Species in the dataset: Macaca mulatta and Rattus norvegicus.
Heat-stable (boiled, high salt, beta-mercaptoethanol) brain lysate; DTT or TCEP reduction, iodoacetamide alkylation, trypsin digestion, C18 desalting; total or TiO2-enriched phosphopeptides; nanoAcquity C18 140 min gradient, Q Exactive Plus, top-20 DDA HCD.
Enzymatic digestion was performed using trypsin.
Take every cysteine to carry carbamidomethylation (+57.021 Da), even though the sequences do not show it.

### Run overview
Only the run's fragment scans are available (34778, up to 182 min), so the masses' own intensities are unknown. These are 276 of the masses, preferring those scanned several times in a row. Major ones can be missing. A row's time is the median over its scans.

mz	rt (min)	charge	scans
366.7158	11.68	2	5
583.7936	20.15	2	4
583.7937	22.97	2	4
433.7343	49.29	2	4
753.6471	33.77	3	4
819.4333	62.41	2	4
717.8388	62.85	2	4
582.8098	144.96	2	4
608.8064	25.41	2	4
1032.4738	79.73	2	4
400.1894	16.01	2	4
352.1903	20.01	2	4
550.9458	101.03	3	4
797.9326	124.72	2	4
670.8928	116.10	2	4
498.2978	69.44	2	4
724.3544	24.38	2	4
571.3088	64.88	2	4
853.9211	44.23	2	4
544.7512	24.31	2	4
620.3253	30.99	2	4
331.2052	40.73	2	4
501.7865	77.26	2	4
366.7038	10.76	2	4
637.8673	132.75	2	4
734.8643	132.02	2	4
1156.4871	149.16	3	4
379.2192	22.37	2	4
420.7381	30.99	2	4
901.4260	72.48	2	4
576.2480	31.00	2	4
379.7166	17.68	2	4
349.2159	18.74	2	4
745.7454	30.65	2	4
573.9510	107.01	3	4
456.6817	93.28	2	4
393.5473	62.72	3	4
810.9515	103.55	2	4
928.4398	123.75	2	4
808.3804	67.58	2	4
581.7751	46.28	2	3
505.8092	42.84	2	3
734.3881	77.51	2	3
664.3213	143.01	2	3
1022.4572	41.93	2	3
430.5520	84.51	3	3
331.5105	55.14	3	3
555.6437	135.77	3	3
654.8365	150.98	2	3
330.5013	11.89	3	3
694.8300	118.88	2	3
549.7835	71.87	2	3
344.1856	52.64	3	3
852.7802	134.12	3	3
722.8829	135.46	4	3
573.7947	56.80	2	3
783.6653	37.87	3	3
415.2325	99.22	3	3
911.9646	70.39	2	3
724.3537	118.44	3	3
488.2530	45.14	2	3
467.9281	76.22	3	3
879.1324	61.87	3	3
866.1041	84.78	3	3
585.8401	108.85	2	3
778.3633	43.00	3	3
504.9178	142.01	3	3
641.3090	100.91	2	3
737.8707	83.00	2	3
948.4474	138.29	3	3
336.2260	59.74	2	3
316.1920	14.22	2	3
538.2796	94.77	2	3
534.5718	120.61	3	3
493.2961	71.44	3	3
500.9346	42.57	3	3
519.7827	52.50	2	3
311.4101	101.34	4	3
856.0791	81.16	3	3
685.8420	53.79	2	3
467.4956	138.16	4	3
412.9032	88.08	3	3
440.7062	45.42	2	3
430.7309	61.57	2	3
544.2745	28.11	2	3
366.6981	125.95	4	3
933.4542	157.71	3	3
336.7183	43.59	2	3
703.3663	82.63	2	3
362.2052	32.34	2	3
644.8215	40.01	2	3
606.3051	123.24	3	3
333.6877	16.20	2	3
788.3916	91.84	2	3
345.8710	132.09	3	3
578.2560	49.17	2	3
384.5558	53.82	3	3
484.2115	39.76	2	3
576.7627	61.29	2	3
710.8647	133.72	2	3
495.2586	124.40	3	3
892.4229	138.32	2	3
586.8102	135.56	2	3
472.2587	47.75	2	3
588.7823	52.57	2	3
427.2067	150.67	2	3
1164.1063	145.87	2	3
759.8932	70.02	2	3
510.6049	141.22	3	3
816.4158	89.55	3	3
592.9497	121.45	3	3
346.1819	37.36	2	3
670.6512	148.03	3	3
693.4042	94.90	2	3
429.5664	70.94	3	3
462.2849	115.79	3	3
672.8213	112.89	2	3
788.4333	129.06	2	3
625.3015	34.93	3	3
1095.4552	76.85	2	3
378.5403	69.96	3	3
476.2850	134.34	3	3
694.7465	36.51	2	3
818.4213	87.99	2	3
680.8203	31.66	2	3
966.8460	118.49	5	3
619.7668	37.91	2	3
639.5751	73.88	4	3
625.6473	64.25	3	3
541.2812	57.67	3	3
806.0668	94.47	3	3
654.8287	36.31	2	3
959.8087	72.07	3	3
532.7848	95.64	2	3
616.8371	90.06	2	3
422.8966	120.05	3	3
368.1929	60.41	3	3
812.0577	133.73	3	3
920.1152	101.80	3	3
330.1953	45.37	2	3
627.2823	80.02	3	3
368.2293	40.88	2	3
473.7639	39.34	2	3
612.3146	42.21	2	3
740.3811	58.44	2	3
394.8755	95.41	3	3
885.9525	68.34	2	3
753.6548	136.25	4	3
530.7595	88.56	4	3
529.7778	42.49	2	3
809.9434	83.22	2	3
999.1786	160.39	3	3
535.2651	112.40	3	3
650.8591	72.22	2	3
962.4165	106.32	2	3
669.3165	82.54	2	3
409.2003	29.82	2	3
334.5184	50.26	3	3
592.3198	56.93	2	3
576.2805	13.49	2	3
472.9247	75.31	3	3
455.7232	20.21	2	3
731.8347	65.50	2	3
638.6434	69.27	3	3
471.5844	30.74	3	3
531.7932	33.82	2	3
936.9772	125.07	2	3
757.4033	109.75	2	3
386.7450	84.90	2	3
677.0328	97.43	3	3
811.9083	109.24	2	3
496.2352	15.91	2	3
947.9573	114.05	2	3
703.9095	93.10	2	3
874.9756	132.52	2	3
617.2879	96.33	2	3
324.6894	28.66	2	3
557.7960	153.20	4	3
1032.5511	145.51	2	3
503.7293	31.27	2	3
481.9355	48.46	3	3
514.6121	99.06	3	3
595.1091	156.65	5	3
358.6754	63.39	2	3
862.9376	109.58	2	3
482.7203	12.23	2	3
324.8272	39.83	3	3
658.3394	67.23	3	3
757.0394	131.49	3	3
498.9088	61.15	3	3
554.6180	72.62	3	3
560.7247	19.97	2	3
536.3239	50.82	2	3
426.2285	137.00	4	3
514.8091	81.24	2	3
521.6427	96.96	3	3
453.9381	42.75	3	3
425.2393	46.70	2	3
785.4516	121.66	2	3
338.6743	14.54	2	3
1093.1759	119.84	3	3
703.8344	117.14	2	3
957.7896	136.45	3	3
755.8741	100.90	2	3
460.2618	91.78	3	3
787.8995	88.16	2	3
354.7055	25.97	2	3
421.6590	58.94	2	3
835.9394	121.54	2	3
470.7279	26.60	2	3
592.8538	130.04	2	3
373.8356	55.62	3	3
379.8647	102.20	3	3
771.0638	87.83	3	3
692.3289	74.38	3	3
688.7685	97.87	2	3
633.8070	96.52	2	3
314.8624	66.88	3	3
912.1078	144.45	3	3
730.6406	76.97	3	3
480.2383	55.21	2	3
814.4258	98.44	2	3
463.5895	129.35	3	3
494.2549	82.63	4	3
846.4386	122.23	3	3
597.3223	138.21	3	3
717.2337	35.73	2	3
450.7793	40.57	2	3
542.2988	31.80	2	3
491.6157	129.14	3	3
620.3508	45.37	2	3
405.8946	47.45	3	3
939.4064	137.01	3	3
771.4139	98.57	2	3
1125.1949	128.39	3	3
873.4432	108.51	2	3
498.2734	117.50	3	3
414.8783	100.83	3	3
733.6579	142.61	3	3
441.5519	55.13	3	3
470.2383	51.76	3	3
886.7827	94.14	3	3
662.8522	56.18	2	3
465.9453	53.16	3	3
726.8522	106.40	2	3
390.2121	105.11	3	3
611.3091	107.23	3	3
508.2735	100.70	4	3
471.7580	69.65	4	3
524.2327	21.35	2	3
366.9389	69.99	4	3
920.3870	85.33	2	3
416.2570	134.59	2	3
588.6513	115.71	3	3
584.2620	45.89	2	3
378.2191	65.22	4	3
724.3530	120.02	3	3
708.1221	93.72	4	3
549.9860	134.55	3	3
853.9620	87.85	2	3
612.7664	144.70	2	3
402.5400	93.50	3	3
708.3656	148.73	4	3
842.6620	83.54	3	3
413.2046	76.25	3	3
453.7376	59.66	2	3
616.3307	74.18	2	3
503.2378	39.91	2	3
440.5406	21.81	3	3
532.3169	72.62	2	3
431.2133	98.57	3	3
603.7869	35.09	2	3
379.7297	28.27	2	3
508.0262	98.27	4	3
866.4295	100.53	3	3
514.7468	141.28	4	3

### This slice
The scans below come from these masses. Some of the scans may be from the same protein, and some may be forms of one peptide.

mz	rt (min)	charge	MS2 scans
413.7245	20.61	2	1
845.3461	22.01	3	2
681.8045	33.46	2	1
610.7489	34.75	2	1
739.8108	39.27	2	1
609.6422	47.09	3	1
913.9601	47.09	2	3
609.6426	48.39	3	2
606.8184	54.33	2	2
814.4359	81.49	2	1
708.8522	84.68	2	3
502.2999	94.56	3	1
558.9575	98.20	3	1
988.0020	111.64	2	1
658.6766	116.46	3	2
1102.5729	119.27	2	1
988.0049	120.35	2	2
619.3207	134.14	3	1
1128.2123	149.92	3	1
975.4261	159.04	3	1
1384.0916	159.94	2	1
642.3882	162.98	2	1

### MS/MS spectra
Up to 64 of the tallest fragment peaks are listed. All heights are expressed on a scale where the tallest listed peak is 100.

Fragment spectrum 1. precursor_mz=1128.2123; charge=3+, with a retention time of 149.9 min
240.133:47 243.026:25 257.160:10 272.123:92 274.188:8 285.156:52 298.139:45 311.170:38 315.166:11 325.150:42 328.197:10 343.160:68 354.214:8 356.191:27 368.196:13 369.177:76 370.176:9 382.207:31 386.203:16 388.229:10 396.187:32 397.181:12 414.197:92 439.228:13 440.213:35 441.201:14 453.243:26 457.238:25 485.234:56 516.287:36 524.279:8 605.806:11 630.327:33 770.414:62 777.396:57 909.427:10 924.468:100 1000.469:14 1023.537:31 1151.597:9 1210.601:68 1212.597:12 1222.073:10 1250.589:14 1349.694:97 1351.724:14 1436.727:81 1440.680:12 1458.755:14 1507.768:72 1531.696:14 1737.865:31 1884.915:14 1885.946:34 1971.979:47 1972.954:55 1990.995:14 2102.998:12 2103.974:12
Assigned peaks: {"274.19": "y2", "388.23": "y3", "516.29": "y5", "630.33": "y6", "777.40": "y7", "924.47": "y8", "1023.54": "y9", "1151.60": "y10", "1349.69": "y12", "1436.73": "y13", "1507.77": "y14", "272.12": "b3", "343.16": "b4", "414.20": "b5", "485.23": "b6", "257.16": "y2-17", "1737.87": "y16-18", "1884.92": "y17-18", "1971.98": "y18-18", "1972.95": "y18-17", "2103.00": "y19-18", "2103.97": "y19-17", "1222.07": "y22-17^2", "1250.59": "y23-17^2", "1440.68": "y28-18^2", "325.15": "b4-18", "396.19": "b5-18", "315.17": "a4", "386.20": "a5", "457.24": "a6", "240.13": "internal AAP", "285.16": "internal ANV", "311.17": "internal AAAP", "382.21": "internal PAAAA", "397.18": "internal GPNQ", "439.23": "internal PAAAAG"}
Putative IDs:
1) AEAAAAPAAAAGPNQMSFTFASPTQVFFNGANVR: highly likely
Protein: ATP synthase F(1) complex subunit delta, mitochondrial (STK11, F7ERL9)

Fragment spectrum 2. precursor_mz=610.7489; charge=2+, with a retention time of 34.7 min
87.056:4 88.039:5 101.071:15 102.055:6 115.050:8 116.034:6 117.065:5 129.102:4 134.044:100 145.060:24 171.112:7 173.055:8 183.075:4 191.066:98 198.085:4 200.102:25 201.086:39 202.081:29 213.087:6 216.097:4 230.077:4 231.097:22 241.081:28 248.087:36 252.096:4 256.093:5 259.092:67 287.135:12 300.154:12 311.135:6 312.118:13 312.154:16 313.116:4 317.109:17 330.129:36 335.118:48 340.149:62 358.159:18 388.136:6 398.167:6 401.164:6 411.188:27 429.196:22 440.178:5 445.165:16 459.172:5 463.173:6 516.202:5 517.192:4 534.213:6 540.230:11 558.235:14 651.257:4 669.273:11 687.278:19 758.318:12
Assigned peaks: {"134.04": "y1", "191.07": "y2", "248.09": "y3", "335.12": "y4", "463.17": "y5", "534.21": "y6", "259.09": "b2", "358.16": "b3", "429.20": "b4", "558.24": "b5", "687.28": "b6", "758.32": "b7", "116.03": "y1-18", "173.06": "y2-18", "230.08": "y3-18", "317.11": "y4-18", "445.17": "y5-18", "516.20": "y6-18", "517.19": "y6-17", "241.08": "b2-18", "340.15": "b3-18", "411.19": "b4-18", "540.23": "b5-18", "669.27": "b6-18", "102.06": "a1", "231.10": "a2", "87.06": "internal GG-28", "115.05": "internal GG", "117.07": "internal SG-28", "145.06": "internal SG", "171.11": "internal VA", "183.08": "internal AE-18", "198.09": "internal QS-18", "200.10": "internal AQ", "201.09": "internal AE", "202.08": "internal SGG", "216.10": "internal QS", "287.14": "internal AQS", "300.15": "internal EVA", "312.12": "internal AEE-18", "330.13": "internal AEE", "401.16": "internal AEEA", "88.04": "immonium D", "101.07": "immonium Q"}
Putative IDs:
1) EEVAEEAQSGGD: almost certain
Protein: Gamma-synuclein (EGK_19662, A0A8J8XDQ0)

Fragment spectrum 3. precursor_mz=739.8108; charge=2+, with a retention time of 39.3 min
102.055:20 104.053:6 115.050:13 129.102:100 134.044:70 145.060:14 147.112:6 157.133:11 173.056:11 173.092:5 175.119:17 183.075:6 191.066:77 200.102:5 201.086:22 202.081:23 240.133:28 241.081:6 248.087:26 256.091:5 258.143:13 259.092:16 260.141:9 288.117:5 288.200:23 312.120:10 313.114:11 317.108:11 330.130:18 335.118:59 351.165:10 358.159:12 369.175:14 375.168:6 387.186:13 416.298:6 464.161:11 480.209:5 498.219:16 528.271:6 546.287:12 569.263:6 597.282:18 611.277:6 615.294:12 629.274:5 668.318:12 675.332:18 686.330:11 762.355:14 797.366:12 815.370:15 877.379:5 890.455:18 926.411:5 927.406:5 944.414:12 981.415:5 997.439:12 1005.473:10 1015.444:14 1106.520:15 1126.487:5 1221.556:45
Relative to scan 2, the neutral mass is about 258.12 Da heavier. Recurring here: that scan's y1, y2, y3 and y4.
Assigned peaks: {"134.04": "y1", "191.07": "y2", "248.09": "y3", "335.12": "y4", "464.16": "y5", "258.14": "b2", "387.19": "b3", "615.29": "b5", "686.33": "b6", "815.37": "b7", "944.41": "b8", "1015.44": "b9", "173.06": "y2-18", "317.11": "y4-18", "240.13": "b2-18", "369.18": "b3-18", "498.22": "b4-18", "597.28": "b5-18", "668.32": "b6-18", "797.37": "b7-18", "926.41": "b8-18", "997.44": "b9-18", "1126.49": "b10-18", "102.06": "a1", "115.05": "internal GG", "145.06": "internal SG", "173.09": "internal AE-28", "183.08": "internal AE-18", "201.09": "internal AE", "202.08": "internal SGG", "241.08": "internal EE-18", "259.09": "internal EE", "288.12": "internal AQ[+0.9840]S", "312.12": "internal AEE-18", "330.13": "internal AEE", "358.16": "internal EEV", "927.41": "b8-18 iso1"}
Putative IDs:
1) EKEEVAEEAQ[+0.9840]SGGD: almost certain
Protein: Gamma-synuclein (EGK_19662, A0A8J8XDQ0)

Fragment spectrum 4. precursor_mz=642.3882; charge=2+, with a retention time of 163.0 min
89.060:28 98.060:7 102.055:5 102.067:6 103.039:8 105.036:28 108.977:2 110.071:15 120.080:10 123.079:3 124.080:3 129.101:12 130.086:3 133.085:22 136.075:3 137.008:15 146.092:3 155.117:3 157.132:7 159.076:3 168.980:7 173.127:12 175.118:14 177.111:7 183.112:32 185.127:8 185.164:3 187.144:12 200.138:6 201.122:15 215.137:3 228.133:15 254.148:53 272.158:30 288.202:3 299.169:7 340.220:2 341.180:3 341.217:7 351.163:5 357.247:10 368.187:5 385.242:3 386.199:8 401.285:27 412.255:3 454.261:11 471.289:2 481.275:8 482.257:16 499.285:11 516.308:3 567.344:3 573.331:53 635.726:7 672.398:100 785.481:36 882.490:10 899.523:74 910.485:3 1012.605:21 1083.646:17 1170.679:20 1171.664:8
Assigned peaks: {"175.12": "y1", "288.20": "y2", "401.29": "y3", "516.31": "y4", "573.33": "y5", "672.40": "y6", "785.48": "y7", "899.52": "y8", "1012.61": "y9", "1083.65": "y10", "1170.68": "y11", "201.12": "b2", "272.16": "b3", "385.24": "b4", "499.29": "b5", "882.49": "y8-17", "183.11": "b2-18", "254.15": "b3-18", "481.28": "b5-18", "482.26": "b5-17", "173.13": "a2", "357.25": "a4", "471.29": "a5", "157.13": "internal AL-28", "159.08": "internal SA", "185.13": "internal AL", "200.14": "internal LN-28", "228.13": "internal LN", "299.17": "internal ALN", "341.22": "internal LNI", "386.20": "internal SALN", "412.26": "internal ALNI"}
Putative IDs:
1) ISALNIVGDLLR: almost certain
Protein: Nuclear distribution protein nudE-like 1 (Ndel1, Q78PB6, Rattus norvegicus) (or a close relative)

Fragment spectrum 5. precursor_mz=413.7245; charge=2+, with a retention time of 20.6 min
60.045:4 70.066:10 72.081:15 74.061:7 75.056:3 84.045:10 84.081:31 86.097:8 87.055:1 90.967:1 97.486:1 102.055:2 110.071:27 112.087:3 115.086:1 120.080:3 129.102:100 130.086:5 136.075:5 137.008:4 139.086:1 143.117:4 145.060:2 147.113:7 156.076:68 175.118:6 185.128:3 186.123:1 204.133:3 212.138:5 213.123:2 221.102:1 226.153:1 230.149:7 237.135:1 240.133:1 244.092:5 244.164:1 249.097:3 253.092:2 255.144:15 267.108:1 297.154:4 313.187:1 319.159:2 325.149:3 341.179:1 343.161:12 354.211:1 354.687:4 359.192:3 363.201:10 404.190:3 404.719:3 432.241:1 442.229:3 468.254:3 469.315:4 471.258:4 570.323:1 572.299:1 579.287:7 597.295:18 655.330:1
Assigned peaks: {"156.08": "y1", "255.14": "y2", "354.21": "y3", "468.25": "y4", "597.30": "y5", "363.20": "y6^2", "230.15": "b2", "359.19": "b3", "572.30": "b5", "237.14": "y2-18", "579.29": "y5-18", "354.69": "y6-17^2", "212.14": "b2-18", "213.12": "b2-17", "341.18": "b3-18", "74.06": "a1", "404.72": "precursor-18^2", "244.09": "internal EN", "313.19": "internal NVV", "325.15": "internal ENV-18", "343.16": "internal ENV", "442.23": "internal ENVV", "72.08": "immonium V", "84.05": "immonium E-18", "84.08": "immonium K-17", "87.06": "immonium N", "102.06": "immonium E", "110.07": "immonium H"}
Putative IDs:
1) TKENVVH: almost certain
Protein: Gamma-synuclein (EGK_19662, A0A8J8XDQ0)

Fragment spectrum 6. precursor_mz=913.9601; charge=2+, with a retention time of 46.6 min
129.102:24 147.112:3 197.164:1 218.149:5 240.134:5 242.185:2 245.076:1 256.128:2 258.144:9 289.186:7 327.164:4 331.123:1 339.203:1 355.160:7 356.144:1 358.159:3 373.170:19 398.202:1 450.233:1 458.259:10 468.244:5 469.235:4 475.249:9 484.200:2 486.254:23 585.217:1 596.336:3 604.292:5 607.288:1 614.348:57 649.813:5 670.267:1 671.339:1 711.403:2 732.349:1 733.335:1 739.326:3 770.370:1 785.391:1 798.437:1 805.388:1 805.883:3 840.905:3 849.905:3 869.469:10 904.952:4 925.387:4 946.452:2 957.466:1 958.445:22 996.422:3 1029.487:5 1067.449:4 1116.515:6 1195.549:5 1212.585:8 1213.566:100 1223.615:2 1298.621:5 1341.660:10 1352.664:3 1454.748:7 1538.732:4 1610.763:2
Assigned peaks: {"147.11": "y1", "218.15": "y2", "289.19": "y3", "475.25": "y5", "604.29": "y6", "733.34": "y7", "958.45": "y9", "1029.49": "y10", "1116.52": "y11", "1213.57": "y12", "607.29": "y12^2", "1341.66": "y13", "671.34": "y13^2", "1454.75": "y14", "785.39": "y15^2", "849.91": "y16^2", "258.14": "b2", "373.17": "b3", "486.25": "b4", "614.35": "b5", "711.40": "b6", "798.44": "b7", "869.47": "b8", "1223.62": "b11", "1352.66": "b12", "1538.73": "b14", "805.39": "b15^2", "840.91": "b16^2", "129.10": "y1-18", "1195.55": "y12-18", "240.13": "b2-18", "355.16": "b3-18", "356.14": "b3-17", "468.24": "b4-18", "596.34": "b5-18", "458.26": "a4", "904.95": "precursor-18^2", "242.19": "internal LK", "245.08": "internal ED", "256.13": "internal PSA", "358.16": "internal EDL", "484.20": "internal PQQ[+0.9840]E", "670.27": "internal PQQ[+0.9840]EGE"}
Putative IDs:
1) KEDLKPSAPQQ[+0.9840]EGEAAK: about even
2) KEDLKPSAPQ[+0.9840]QEGEAAK: about even
Protein: Gamma-synuclein (EGK_19662, A0A8J8XDQ0)

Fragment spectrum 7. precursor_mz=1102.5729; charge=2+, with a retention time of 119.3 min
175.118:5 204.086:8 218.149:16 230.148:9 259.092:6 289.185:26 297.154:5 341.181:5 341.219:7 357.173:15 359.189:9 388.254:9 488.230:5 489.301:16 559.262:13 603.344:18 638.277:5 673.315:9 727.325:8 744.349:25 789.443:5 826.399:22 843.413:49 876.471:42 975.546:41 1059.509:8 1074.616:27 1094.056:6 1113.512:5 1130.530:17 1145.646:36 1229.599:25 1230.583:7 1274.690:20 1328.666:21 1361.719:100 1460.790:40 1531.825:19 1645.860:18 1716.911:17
Assigned peaks: {"218.15": "y2", "289.19": "y3", "388.25": "y4", "489.30": "y5", "603.34": "y6", "789.44": "y8", "876.47": "y9", "975.55": "y10", "1074.62": "y11", "1145.65": "y12", "1274.69": "y13", "1361.72": "y14", "1460.79": "y15", "1531.83": "y16", "1645.86": "y17", "1716.91": "y18", "230.15": "b2", "359.19": "b3", "488.23": "b4", "559.26": "b5", "673.32": "b6", "744.35": "b7", "843.41": "b8", "1130.53": "b11", "1229.60": "b12", "1328.67": "b13", "341.18": "b3-18", "727.33": "b7-17", "826.40": "b8-17", "1113.51": "b11-17", "1094.06": "precursor-17^2", "259.09": "internal EQ[+0.9840]"}
Putative IDs:
1) TKEQ[+0.9840]ANAVSEAVVSSVNTVAAK: almost certain
Protein: Gamma-synuclein (EGK_19662, A0A8J8XDQ0)

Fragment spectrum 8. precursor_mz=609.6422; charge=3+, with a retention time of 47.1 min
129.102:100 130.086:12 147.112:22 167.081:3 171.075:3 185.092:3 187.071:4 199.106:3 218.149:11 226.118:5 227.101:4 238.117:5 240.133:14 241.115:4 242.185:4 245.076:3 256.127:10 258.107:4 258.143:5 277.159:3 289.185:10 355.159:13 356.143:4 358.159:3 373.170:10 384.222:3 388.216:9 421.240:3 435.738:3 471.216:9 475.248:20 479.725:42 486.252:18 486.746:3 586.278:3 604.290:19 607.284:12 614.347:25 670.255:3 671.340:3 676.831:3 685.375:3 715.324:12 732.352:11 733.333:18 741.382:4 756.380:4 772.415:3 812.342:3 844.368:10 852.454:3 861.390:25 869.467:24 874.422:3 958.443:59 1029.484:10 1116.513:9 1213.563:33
Assigned peaks: {"147.11": "y1", "218.15": "y2", "289.19": "y3", "475.25": "y5", "604.29": "y6", "733.33": "y7", "861.39": "y8", "958.44": "y9", "479.73": "y9^2", "1029.48": "y10", "1116.51": "y11", "1213.56": "y12", "607.28": "y12^2", "258.14": "b2", "373.17": "b3", "486.25": "b4", "614.35": "b5", "869.47": "b8", "676.83": "b12^2", "129.10": "y1-18", "130.09": "y1-17", "586.28": "y6-18", "715.32": "y7-18", "844.37": "y8-17", "471.22": "y9-17^2", "240.13": "b2-18", "241.12": "b2-17", "355.16": "b3-18", "356.14": "b3-17", "167.08": "internal PS-18", "185.09": "internal PS", "187.07": "internal EG", "226.12": "internal PQ", "238.12": "internal PSA-18", "242.19": "internal LK", "245.08": "internal ED", "256.13": "internal PSA", "258.11": "internal QQ[+0.9840]", "358.16": "internal EDL", "384.22": "internal KPSA"}
Putative IDs:
1) KEDLKPSAPQQ[+0.9840]EGEAAK: more likely than not
2) KEDLKPSAPQ[+0.9840]QEGEAAK: less likely
Protein: Gamma-synuclein (EGK_19662, A0A8J8XDQ0)

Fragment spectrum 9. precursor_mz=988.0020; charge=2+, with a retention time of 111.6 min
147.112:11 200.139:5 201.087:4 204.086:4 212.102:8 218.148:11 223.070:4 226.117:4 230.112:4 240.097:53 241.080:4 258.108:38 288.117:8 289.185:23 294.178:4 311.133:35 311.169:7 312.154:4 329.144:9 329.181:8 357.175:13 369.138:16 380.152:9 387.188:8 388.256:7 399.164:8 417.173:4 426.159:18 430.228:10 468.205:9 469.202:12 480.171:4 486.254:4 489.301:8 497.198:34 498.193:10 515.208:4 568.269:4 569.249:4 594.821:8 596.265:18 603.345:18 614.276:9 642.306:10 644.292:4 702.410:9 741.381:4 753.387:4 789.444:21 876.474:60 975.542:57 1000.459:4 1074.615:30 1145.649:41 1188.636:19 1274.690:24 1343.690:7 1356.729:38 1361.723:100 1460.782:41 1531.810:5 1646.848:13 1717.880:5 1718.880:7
Compared with scan 7, the neutral mass is about 229.14 Da lighter. The peaks in common include scan 7's y9, y10, y11, y12, y13, y14, y15 and y16. Moved by the same mass: that scan's b7 to 515.21 (b5 here), b8 to 614.28 (b6 here), b12 to 1000.46 (b10 here).
Assigned peaks: {"147.11": "y1", "218.15": "y2", "289.19": "y3", "388.26": "y4", "489.30": "y5", "603.35": "y6", "702.41": "y7", "789.44": "y8", "876.47": "y9", "975.54": "y10", "1074.62": "y11", "1145.65": "y12", "1274.69": "y13", "1361.72": "y14", "1460.78": "y15", "1531.81": "y16", "1646.85": "y17", "1717.88": "y18", "258.11": "b2", "329.14": "b3", "515.21": "b5", "614.28": "b6", "1000.46": "b10", "200.14": "y2-18", "240.10": "b2-18", "241.08": "b2-17", "311.13": "b3-18", "426.16": "b4-18", "497.20": "b5-18", "596.27": "b6-18", "230.11": "a2", "201.09": "internal EA", "288.12": "internal SEA", "357.18": "internal AN[+0.9840]AV", "387.19": "internal AVSE", "1718.88": "y18 iso1"}
Putative IDs:
1) EQAN[+0.9840]AVSEAVVSSVNTVAAK: almost certain
Protein: Gamma-synuclein (EGK_19662, A0A8J8XDQ0)

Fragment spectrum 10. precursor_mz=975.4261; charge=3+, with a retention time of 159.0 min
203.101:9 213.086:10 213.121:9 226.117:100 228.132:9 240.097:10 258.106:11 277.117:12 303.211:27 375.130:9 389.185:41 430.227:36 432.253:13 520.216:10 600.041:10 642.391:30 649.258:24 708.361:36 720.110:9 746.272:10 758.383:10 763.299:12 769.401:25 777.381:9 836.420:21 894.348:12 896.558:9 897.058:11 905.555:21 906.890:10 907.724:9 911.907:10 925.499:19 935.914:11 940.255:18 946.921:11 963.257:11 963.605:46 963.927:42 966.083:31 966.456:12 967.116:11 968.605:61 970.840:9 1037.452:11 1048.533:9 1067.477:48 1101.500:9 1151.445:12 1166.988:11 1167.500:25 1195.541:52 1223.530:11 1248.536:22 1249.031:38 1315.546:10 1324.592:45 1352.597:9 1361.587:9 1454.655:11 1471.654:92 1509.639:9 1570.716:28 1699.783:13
Assigned peaks: {"303.21": "y2", "432.25": "y3", "708.36": "y5", "836.42": "y6", "1037.45": "y16^2", "1167.50": "y18^2", "1249.03": "y19^2", "1361.59": "y21^2", "203.10": "b2", "1352.60": "y21-18^2", "1151.45": "b10-17"}
Putative IDs:
1) TTPQYMEGMEQ[+0.9840]VFEQCQQFEEKR: less likely
2) TTPQYMEGMEQVFEQ[+0.9840]CQQFEEKR: less likely
3) TTPQYMEGMEQVFEQCQ[+0.9840]QFEEKR: less likely
4) TTPQYMEGMEQVFEQCQQFEEKR picked at isotope +1: less likely
Protein: Protein kinase C and casein kinase substrate in neurons protein 1 (Pacsin1, Q9Z0W5, Rattus norvegicus), if the peptide is right

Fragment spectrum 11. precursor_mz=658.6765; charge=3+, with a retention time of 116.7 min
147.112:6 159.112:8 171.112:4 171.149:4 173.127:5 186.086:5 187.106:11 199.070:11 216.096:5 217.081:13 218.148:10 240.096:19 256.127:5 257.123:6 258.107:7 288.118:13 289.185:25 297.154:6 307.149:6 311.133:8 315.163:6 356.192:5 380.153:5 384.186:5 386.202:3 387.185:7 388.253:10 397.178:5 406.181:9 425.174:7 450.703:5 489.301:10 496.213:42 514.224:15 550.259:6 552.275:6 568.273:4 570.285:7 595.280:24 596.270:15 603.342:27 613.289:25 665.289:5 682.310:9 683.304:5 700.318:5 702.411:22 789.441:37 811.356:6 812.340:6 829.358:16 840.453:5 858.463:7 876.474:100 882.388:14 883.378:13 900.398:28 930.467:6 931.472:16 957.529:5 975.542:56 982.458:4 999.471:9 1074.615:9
Against scan 9, the neutral mass is about 0.98 Da lighter. Recurring here: that scan's y4, y5, y6, y7, y8, y9, y10 and y11. Shifted by that mass: that scan's b5 to 514.22, b6 to 613.29, b10 to 999.47.
Assigned peaks: {"147.11": "y1", "218.15": "y2", "289.19": "y3", "388.25": "y4", "489.30": "y5", "603.34": "y6", "702.41": "y7", "789.44": "y8", "876.47": "y9", "975.54": "y10", "1074.62": "y11", "258.11": "b2", "514.22": "b5", "613.29": "b6", "700.32": "b7", "829.36": "b8", "900.40": "b9", "999.47": "b10", "858.46": "y9-18", "957.53": "y10-18", "240.10": "b2-18", "311.13": "b3-18", "425.17": "b4-18", "496.21": "b5-18", "595.28": "b6-18", "596.27": "b6-17", "682.31": "b7-18", "811.36": "b8-18", "812.34": "b8-17", "882.39": "b9-18", "883.38": "b9-17", "159.11": "internal VS-28", "171.11": "internal AV", "186.09": "internal AN", "187.11": "internal VS", "199.07": "internal SE-18", "216.10": "internal NT", "217.08": "internal SE", "257.12": "internal ANA", "288.12": "internal SEA", "297.15": "internal VNT-18", "315.16": "internal VNT", "356.19": "internal ANAV", "386.20": "internal NTVA", "387.19": "internal AVSE"}
Putative IDs:
1) EQANAVSEAVVSSVNTVAAK: almost certain
Protein: Gamma-synuclein (EGK_19662, A0A8J8XDQ0)

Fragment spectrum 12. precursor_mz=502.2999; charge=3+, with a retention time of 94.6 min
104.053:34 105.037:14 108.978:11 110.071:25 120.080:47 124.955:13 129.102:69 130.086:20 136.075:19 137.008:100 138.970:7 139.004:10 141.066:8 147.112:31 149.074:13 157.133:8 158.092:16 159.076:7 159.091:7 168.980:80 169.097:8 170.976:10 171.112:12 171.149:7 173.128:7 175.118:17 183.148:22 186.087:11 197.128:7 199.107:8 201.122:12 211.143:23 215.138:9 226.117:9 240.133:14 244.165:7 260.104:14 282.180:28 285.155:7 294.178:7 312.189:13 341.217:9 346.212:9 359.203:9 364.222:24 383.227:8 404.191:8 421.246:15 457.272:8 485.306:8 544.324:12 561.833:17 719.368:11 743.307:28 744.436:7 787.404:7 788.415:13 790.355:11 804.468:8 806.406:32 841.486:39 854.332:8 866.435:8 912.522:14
Assigned peaks: {"175.12": "y1", "359.20": "y3", "744.44": "y7", "841.49": "y8", "421.25": "y8^2", "912.52": "y9", "561.83": "y11^2", "199.11": "b2", "312.19": "b3", "383.23": "b4", "158.09": "y1-17", "294.18": "b3-18", "171.11": "a2"}
Putative IDs:
1) TPLAPLAPSLGKPSR: almost certain
Protein: Neuron navigator 1 (NAV1, A0A1D5QAQ3)

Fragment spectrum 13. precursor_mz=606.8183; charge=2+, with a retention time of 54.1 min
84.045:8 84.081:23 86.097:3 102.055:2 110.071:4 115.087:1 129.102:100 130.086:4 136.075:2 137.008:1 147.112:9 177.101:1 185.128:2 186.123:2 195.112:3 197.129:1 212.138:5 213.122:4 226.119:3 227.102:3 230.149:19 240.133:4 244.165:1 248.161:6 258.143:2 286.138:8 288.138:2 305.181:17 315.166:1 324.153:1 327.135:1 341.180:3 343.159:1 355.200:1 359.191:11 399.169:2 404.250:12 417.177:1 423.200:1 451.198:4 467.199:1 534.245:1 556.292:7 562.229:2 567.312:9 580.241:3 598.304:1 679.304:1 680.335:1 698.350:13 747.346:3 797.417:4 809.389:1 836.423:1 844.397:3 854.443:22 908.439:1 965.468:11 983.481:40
Assigned peaks: {"147.11": "y1", "248.16": "y2", "305.18": "y3", "404.25": "y4", "567.31": "y5", "698.35": "y6", "797.42": "y7", "854.44": "y8", "983.48": "y9", "556.29": "y10^2", "230.15": "b2", "359.19": "b3", "258.14": "b5^2", "809.39": "b7", "908.44": "b8", "965.47": "b9", "129.10": "y1-18", "130.09": "y1-17", "680.34": "y6-18", "836.42": "y8-18", "212.14": "b2-18", "213.12": "b2-17", "341.18": "b3-18", "598.30": "precursor-17^2", "286.14": "internal EGV", "288.14": "internal GVM", "315.17": "internal KEG", "417.18": "internal EGVM", "451.20": "internal GVMY", "84.05": "immonium E-18", "84.08": "immonium K-17", "102.06": "immonium E", "136.08": "immonium Y"}
Putative IDs:
1) TKEGVMYVGTK: almost certain
Protein: Gamma-synuclein (EGK_19662, A0A8J8XDQ0)

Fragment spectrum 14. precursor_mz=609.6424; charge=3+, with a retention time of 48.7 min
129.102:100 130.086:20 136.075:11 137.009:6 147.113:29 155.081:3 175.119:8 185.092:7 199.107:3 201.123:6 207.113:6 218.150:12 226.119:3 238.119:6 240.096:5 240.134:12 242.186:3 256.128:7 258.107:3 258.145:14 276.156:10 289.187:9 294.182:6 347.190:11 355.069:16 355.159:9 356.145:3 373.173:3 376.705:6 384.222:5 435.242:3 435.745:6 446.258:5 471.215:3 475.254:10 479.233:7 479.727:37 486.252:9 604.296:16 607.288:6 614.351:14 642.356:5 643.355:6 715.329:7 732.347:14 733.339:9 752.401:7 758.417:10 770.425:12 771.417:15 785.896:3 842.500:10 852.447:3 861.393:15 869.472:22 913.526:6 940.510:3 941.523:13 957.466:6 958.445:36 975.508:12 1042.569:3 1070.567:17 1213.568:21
Assigned peaks: {"147.11": "y1", "218.15": "y2", "289.19": "y3", "475.25": "y5", "604.30": "y6", "732.35": "y7", "861.39": "y8", "958.45": "y9", "479.73": "y9^2", "1213.57": "y12", "607.29": "y12^2", "258.15": "b2", "373.17": "b3", "486.25": "b4", "614.35": "b5", "869.47": "b8", "435.24": "b8^2", "129.10": "y1-18", "130.09": "y1-17", "201.12": "y2-17", "715.33": "y7-17", "471.22": "y9-17^2", "240.13": "b2-18", "355.16": "b3-18", "356.15": "b3-17", "852.45": "b8-17", "185.09": "internal PS", "238.12": "internal PSA-18", "242.19": "internal LK", "256.13": "internal PSA", "258.11": "internal Q[+0.9840]Q", "384.22": "internal KPSA"}
Putative IDs:
1) KEDLKPSAPQ[+0.9840]QEGEAAK: about even
2) KEDLKPSAPQQ[+0.9840]EGEAAK: about even
Protein: Gamma-synuclein (EGK_19662, A0A8J8XDQ0)

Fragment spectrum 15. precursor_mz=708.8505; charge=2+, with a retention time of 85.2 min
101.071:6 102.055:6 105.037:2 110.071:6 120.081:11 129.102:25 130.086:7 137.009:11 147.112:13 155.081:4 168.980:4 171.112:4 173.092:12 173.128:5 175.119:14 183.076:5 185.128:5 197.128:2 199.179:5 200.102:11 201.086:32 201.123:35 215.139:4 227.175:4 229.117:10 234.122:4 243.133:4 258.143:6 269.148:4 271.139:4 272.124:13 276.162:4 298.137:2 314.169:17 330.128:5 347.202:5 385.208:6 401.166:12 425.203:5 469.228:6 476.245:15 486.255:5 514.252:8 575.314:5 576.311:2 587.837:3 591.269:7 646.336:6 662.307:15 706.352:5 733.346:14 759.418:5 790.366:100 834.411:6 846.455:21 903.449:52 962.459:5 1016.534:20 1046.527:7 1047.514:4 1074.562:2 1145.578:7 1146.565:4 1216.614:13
Assigned peaks: {"175.12": "y1", "347.20": "y3", "476.25": "y4", "591.27": "y5", "662.31": "y6", "733.35": "y7", "790.37": "y8", "903.45": "y9", "1016.53": "y10", "1145.58": "y11", "1216.61": "y12", "201.09": "b2", "272.12": "b3", "401.17": "b4", "514.25": "b5", "183.08": "b2-18", "173.09": "a2", "486.26": "a5", "171.11": "internal LG", "199.18": "internal LL-28", "200.10": "internal GAA", "215.14": "internal EL-28", "227.18": "internal LL", "243.13": "internal EL", "314.17": "internal AEL", "330.13": "internal Q[+0.9840]AE", "102.06": "immonium E"}
Putative IDs:
1) AQ[+0.9840]AELLGAADEATR: almost certain
Protein: ATP synthase F(1) complex subunit delta, mitochondrial (STK11, F7ERL9)

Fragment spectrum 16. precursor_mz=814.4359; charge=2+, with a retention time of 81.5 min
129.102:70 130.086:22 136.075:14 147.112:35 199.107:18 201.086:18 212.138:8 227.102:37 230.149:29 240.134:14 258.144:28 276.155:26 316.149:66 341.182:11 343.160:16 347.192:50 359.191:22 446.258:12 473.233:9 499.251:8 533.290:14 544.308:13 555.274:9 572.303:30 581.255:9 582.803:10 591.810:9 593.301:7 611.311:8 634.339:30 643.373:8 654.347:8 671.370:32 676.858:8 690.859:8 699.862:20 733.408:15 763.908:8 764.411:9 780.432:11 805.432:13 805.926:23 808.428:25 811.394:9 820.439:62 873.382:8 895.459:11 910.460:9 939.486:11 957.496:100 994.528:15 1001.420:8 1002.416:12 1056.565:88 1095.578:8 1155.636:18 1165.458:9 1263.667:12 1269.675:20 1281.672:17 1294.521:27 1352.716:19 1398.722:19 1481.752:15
Compared with scan 5, the neutral mass is about 801.42 Da heavier. Shared peaks include scan 5's b2, b3 and b5. Moved by the same mass: scan 5's y1 to 957.50 (y9 here), y2 to 1056.57 (y10 here), y3 to 1155.64 (y11 here), y4 to 1269.68 (y12 here), y5 to 1398.72 (y13 here).
Assigned peaks: {"147.11": "y1", "276.16": "y2", "347.19": "y3", "446.26": "y4", "533.29": "y5", "634.34": "y6", "733.41": "y7", "820.44": "y8", "957.50": "y9", "1056.57": "y10", "1155.64": "y11", "1269.68": "y12", "1398.72": "y13", "699.86": "y13^2", "763.91": "y14^2", "230.15": "b2", "359.19": "b3", "473.23": "b4", "572.30": "b5", "671.37": "b6", "808.43": "b7", "895.46": "b8", "994.53": "b9", "1095.58": "b10", "591.81": "b11^2", "1281.67": "b12", "1352.72": "b13", "676.86": "b13^2", "1481.75": "b14", "129.10": "y1-18", "130.09": "y1-17", "258.14": "y2-18", "939.49": "y9-18", "690.86": "y13-18^2", "212.14": "b2-18", "341.18": "b3-18", "555.27": "b5-17", "654.35": "b6-17", "582.80": "b11-18^2", "1263.67": "b12-18", "544.31": "a5", "643.37": "a6", "780.43": "a7", "805.43": "precursor-18^2", "805.93": "precursor-17^2", "201.09": "internal AE", "343.16": "internal ENV", "764.41": "y14^2 iso1"}
Putative IDs:
1) TKENVVHSVTSVAEK: almost certain
Protein: Gamma-synuclein (EGK_19662, A0A8J8XDQ0)

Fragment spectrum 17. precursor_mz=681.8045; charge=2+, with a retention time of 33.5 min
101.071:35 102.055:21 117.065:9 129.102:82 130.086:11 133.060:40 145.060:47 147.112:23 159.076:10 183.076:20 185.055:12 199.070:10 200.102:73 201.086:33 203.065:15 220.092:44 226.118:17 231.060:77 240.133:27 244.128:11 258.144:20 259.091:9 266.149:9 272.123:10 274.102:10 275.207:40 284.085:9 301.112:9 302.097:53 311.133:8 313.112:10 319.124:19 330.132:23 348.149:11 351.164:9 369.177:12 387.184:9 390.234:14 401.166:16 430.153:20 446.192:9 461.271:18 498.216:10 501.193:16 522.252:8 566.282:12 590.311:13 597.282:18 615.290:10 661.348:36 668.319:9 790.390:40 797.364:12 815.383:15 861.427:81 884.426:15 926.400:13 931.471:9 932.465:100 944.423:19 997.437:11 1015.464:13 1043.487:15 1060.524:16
Against scan 3, this peptide measures about 116.01 Da lighter. Shared peaks include that scan's b2, b3, b5, b7, b8 and b9. Moved by the same mass: that scan's y5 to 348.15 (y4 here).
Assigned peaks: {"133.06": "y2", "220.09": "y3", "348.15": "y4", "258.14": "b2", "387.18": "b3", "615.29": "b5", "815.38": "b7", "944.42": "b8", "1015.46": "b9", "240.13": "b2-18", "369.18": "b3-18", "498.22": "b4-18", "597.28": "b5-18", "668.32": "b6-18", "797.36": "b7-18", "926.40": "b8-18", "997.44": "b9-18", "102.06": "a1", "401.17": "internal AEEA", "101.07": "immonium Q"}
Putative IDs:
1) EKEEVAEEAQSGG: almost certain
Protein: Gamma-synuclein (EGK_19662, A0A8J8XDQ0)

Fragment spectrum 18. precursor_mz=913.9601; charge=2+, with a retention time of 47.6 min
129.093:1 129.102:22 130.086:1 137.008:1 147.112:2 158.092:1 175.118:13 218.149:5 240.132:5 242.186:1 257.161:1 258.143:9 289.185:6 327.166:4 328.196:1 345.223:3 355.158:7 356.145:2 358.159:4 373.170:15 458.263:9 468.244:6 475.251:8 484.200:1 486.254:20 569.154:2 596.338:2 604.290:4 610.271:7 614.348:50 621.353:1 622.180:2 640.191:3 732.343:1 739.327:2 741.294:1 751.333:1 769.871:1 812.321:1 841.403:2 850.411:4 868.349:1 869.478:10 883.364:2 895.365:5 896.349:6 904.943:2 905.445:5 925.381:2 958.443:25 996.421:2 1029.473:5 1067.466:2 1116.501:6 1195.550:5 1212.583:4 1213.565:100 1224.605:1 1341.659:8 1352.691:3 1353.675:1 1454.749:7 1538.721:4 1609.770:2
Assigned peaks: {"147.11": "y1", "218.15": "y2", "289.19": "y3", "475.25": "y5", "604.29": "y6", "732.34": "y7", "958.44": "y9", "1029.47": "y10", "1116.50": "y11", "1213.57": "y12", "1341.66": "y13", "1454.75": "y14", "258.14": "b2", "373.17": "b3", "486.25": "b4", "614.35": "b5", "869.48": "b8", "1538.72": "b14", "769.87": "b14^2", "1609.77": "b15", "129.10": "y1-18", "130.09": "y1-17", "1195.55": "y12-18", "841.40": "y16-17^2", "240.13": "b2-18", "355.16": "b3-18", "356.15": "b3-17", "468.24": "b4-18", "596.34": "b5-18", "904.94": "precursor-18^2", "905.45": "precursor-17^2", "242.19": "internal LK", "358.16": "internal EDL", "484.20": "internal PQ[+0.9840]QE"}
Putative IDs:
1) KEDLKPSAPQ[+0.9840]QEGEAAK: highly likely
2) KEDLKPSAPQQ[+0.9840]EGEAAK: less likely
Protein: Gamma-synuclein (EGK_19662, A0A8J8XDQ0)

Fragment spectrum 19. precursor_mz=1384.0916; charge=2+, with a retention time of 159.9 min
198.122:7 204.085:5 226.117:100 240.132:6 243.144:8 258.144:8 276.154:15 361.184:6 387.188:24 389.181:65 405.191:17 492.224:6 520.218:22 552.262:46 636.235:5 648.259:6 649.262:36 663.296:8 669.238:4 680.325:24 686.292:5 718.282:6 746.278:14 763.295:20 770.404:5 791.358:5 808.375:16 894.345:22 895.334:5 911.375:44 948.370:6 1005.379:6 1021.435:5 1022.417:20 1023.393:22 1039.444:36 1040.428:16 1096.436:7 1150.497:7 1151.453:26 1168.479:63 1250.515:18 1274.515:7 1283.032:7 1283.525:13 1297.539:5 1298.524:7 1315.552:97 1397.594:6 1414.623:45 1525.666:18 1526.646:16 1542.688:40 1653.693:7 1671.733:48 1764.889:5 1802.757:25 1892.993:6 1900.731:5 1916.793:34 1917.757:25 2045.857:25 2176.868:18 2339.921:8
Assigned peaks: {"276.15": "y2", "405.19": "y3", "552.26": "y4", "680.33": "y5", "808.38": "y6", "1916.79": "y15", "2045.86": "y16", "2176.87": "y17", "2339.92": "y18", "1283.03": "y20^2", "1168.48": "b10", "1542.69": "b13", "1671.73": "b14", "258.14": "y2-18", "387.19": "y3-18", "663.30": "y5-17", "791.36": "y6-17", "1274.52": "y20-17^2", "1151.45": "b10-17", "1653.69": "b14-18", "389.18": "internal PQY", "520.22": "internal PQYM", "649.26": "internal PQYME", "1283.53": "y20^2 iso1"}
Putative IDs:
1) TTPQYMEGMEQVFEQCQQFEEK: almost certain
Protein: Protein kinase C and casein kinase substrate in neurons protein 1 (Pacsin1, Q9Z0W5, Rattus norvegicus)

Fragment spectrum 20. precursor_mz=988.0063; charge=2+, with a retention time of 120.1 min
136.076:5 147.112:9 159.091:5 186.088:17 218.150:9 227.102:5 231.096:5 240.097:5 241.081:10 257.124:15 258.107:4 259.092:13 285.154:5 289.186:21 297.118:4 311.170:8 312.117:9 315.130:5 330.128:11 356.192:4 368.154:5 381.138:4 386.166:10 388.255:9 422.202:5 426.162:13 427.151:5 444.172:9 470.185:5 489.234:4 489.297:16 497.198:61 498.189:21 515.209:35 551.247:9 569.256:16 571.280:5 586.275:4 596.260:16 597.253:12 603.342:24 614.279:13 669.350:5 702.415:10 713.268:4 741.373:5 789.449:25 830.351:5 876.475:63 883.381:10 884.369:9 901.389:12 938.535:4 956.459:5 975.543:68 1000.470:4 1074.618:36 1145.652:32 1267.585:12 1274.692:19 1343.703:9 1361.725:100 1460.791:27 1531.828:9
The same precursor as scan 9, but 8 min later. A modification may sit on another residue here, which would move the fragments between the two sites. The peaks in common include scan 9's y9, y10, y11, y12, y13, y14, y15 and y16.
Assigned peaks: {"147.11": "y1", "218.15": "y2", "289.19": "y3", "388.26": "y4", "489.30": "y5", "603.34": "y6", "702.42": "y7", "789.45": "y8", "876.48": "y9", "975.54": "y10", "1074.62": "y11", "1145.65": "y12", "1274.69": "y13", "1361.73": "y14", "1460.79": "y15", "1531.83": "y16", "259.09": "b2", "330.13": "b3", "444.17": "b4", "515.21": "b5", "614.28": "b6", "830.35": "b8", "901.39": "b9", "1343.70": "y14-18", "241.08": "b2-18", "312.12": "b3-18", "426.16": "b4-18", "497.20": "b5-18", "596.26": "b6-18", "597.25": "b6-17", "883.38": "b9-18", "884.37": "b9-17", "231.10": "a2", "186.09": "internal AN", "257.12": "internal ANA", "285.15": "internal NAV", "315.13": "internal Q[+0.9840]AN", "356.19": "internal ANAV", "386.17": "internal Q[+0.9840]ANA"}
Putative IDs:
1) EQ[+0.9840]ANAVSEAVVSSVNTVAAK: highly likely
Protein: Gamma-synuclein (EGK_19662, A0A8J8XDQ0)

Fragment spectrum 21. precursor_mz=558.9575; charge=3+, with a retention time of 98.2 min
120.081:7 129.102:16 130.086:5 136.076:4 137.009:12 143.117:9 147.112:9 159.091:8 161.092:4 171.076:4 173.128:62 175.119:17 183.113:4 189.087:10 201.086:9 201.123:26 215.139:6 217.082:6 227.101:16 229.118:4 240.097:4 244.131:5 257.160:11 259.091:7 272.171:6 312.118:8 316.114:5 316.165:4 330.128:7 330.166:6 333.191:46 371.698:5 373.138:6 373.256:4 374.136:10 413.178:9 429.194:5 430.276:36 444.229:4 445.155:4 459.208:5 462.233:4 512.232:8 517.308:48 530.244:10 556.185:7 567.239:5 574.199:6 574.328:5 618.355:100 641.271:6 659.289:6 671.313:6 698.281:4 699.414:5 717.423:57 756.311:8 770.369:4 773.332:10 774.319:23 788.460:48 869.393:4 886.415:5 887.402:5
Assigned peaks: {"175.12": "y1", "373.26": "y3", "430.28": "y4", "517.31": "y5", "618.36": "y6", "717.42": "y7", "788.46": "y8", "201.12": "b2", "330.17": "b3", "459.21": "b4", "530.24": "b5", "659.29": "b6", "774.32": "b7", "887.40": "b8", "257.16": "y2-17", "699.41": "y7-18", "183.11": "b2-18", "512.23": "b5-18", "641.27": "b6-18", "869.39": "b8-18", "173.13": "a2", "161.09": "internal TS-28", "171.08": "internal TS-18", "189.09": "internal TS", "201.09": "internal EA", "229.12": "internal VE", "244.13": "internal SGV", "259.09": "internal EE", "312.12": "internal EEA-18", "316.11": "internal AEN[+0.9840]", "330.13": "internal EEA", "429.19": "internal VEEA", "445.16": "internal EAEN[+0.9840]"}
Putative IDs:
1) TVEEAEN[+0.9840]IAVTSGVVR: highly likely
Protein: Gamma-synuclein (EGK_19662, A0A8J8XDQ0)

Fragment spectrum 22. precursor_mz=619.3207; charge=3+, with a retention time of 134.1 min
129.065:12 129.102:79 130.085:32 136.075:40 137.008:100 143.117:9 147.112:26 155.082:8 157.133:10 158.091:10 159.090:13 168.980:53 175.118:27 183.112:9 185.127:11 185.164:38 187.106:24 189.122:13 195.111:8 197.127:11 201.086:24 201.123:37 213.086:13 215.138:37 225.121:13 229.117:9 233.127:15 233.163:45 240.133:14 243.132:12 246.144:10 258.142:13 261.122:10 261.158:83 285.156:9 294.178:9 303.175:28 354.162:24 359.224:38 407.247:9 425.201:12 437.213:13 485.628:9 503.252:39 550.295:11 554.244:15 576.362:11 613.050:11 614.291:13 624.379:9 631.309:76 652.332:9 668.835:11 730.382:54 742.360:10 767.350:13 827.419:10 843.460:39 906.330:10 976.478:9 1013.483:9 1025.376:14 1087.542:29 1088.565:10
Assigned peaks: {"175.12": "y1", "303.18": "y2", "503.25": "y4", "631.31": "y5", "730.38": "y6", "843.46": "y7", "243.13": "b2", "158.09": "y1-17", "225.12": "b2-18", "354.16": "b3-18", "425.20": "b4-18", "554.24": "b5-18", "215.14": "a2"}
Putative IDs:
1) ELEAELEAQLVQAEQR: highly likely
Protein: Nuclear distribution protein nudE-like 1 (Ndel1, Q78PB6, Rattus norvegicus)

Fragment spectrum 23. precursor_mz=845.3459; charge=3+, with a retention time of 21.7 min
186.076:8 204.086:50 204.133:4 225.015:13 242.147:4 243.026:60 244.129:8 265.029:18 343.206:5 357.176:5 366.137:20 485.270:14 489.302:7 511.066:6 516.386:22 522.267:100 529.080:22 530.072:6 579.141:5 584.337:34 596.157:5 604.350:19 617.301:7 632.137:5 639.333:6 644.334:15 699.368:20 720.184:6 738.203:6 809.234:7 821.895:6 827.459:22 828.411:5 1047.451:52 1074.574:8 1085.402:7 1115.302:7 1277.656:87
Assigned peaks: none made
Putative IDs: unassigned

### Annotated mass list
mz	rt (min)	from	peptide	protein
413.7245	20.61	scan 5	TKENVVH	Gamma-synuclein (A0A8J8XDQ0)
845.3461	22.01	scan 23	unlabelled	-
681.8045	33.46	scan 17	EKEEVAEEAQSGG	Gamma-synuclein (A0A8J8XDQ0)
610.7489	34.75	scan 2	EEVAEEAQSGGD	Gamma-synuclein (A0A8J8XDQ0)
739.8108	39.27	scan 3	EKEEVAEEAQ[+0.9840]SGGD	Gamma-synuclein (A0A8J8XDQ0)
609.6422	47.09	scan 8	KEDLKPSAPQQ[+0.9840]EGEAAK (site uncertain)	Gamma-synuclein (A0A8J8XDQ0)
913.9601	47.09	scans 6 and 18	KEDLKPSAPQ[+0.9840]QEGEAAK (site uncertain)	Gamma-synuclein (A0A8J8XDQ0)
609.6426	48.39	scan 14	KEDLKPSAPQ[+0.9840]QEGEAAK (site uncertain)	Gamma-synuclein (A0A8J8XDQ0)
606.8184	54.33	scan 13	TKEGVMYVGTK	Gamma-synuclein (A0A8J8XDQ0)
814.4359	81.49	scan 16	TKENVVHSVTSVAEK	Gamma-synuclein (A0A8J8XDQ0)
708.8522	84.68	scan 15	AQ[+0.9840]AELLGAADEATR	STK11
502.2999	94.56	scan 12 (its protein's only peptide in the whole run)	TPLAPLAPSLGKPSR	NAV1 (rests on one peptide)
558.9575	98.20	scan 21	TVEEAEN[+0.9840]IAVTSGVVR	Gamma-synuclein (A0A8J8XDQ0)
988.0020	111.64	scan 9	EQAN[+0.9840]AVSEAVVSSVNTVAAK	Gamma-synuclein (A0A8J8XDQ0)
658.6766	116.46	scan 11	EQANAVSEAVVSSVNTVAAK	Gamma-synuclein (A0A8J8XDQ0)
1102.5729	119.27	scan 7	TKEQ[+0.9840]ANAVSEAVVSSVNTVAAK	Gamma-synuclein (A0A8J8XDQ0)
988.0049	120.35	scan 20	EQ[+0.9840]ANAVSEAVVSSVNTVAAK	Gamma-synuclein (A0A8J8XDQ0)
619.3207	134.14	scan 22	ELEAELEAQLVQAEQR	Ndel1
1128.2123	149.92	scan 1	AEAAAAPAAAAGPNQMSFTFASPTQVFFNGANVR	STK11
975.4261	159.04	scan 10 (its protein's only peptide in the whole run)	TTPQYMEGMEQ[+0.9840]VFEQCQQFEEKR (only a guess)	Pacsin1, if the peptide is right (rests on one peptide)
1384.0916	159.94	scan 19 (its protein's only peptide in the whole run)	TTPQYMEGMEQVFEQCQQFEEK	Pacsin1 (rests on one peptide)
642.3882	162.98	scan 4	ISALNIVGDLLR	Ndel1 (or a close relative)

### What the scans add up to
- Scans 1 and 15: 2 peptides of ATP synthase F(1) complex subunit delta, mitochondrial (STK11, F7ERL9). These scans cover residues 23-56 and 137-150 of its 168 residues.
- Scans 2, 3, 5, 6, 7, 8, 9, 11, 13, 14, 16, 17, 18, 20 and 21: 10 peptides of Gamma-synuclein (EGK_19662, A0A8J8XDQ0). These scans cover residues 33-127 of its 127 residues.
- Scans 4 and 22: 2 peptides of Nuclear distribution protein nudE-like 1 (Ndel1, Q78PB6, Rattus norvegicus). These scans cover residues 46-61 and 250-261 of its 345 residues. 1 of the peptides could also come from a close relative.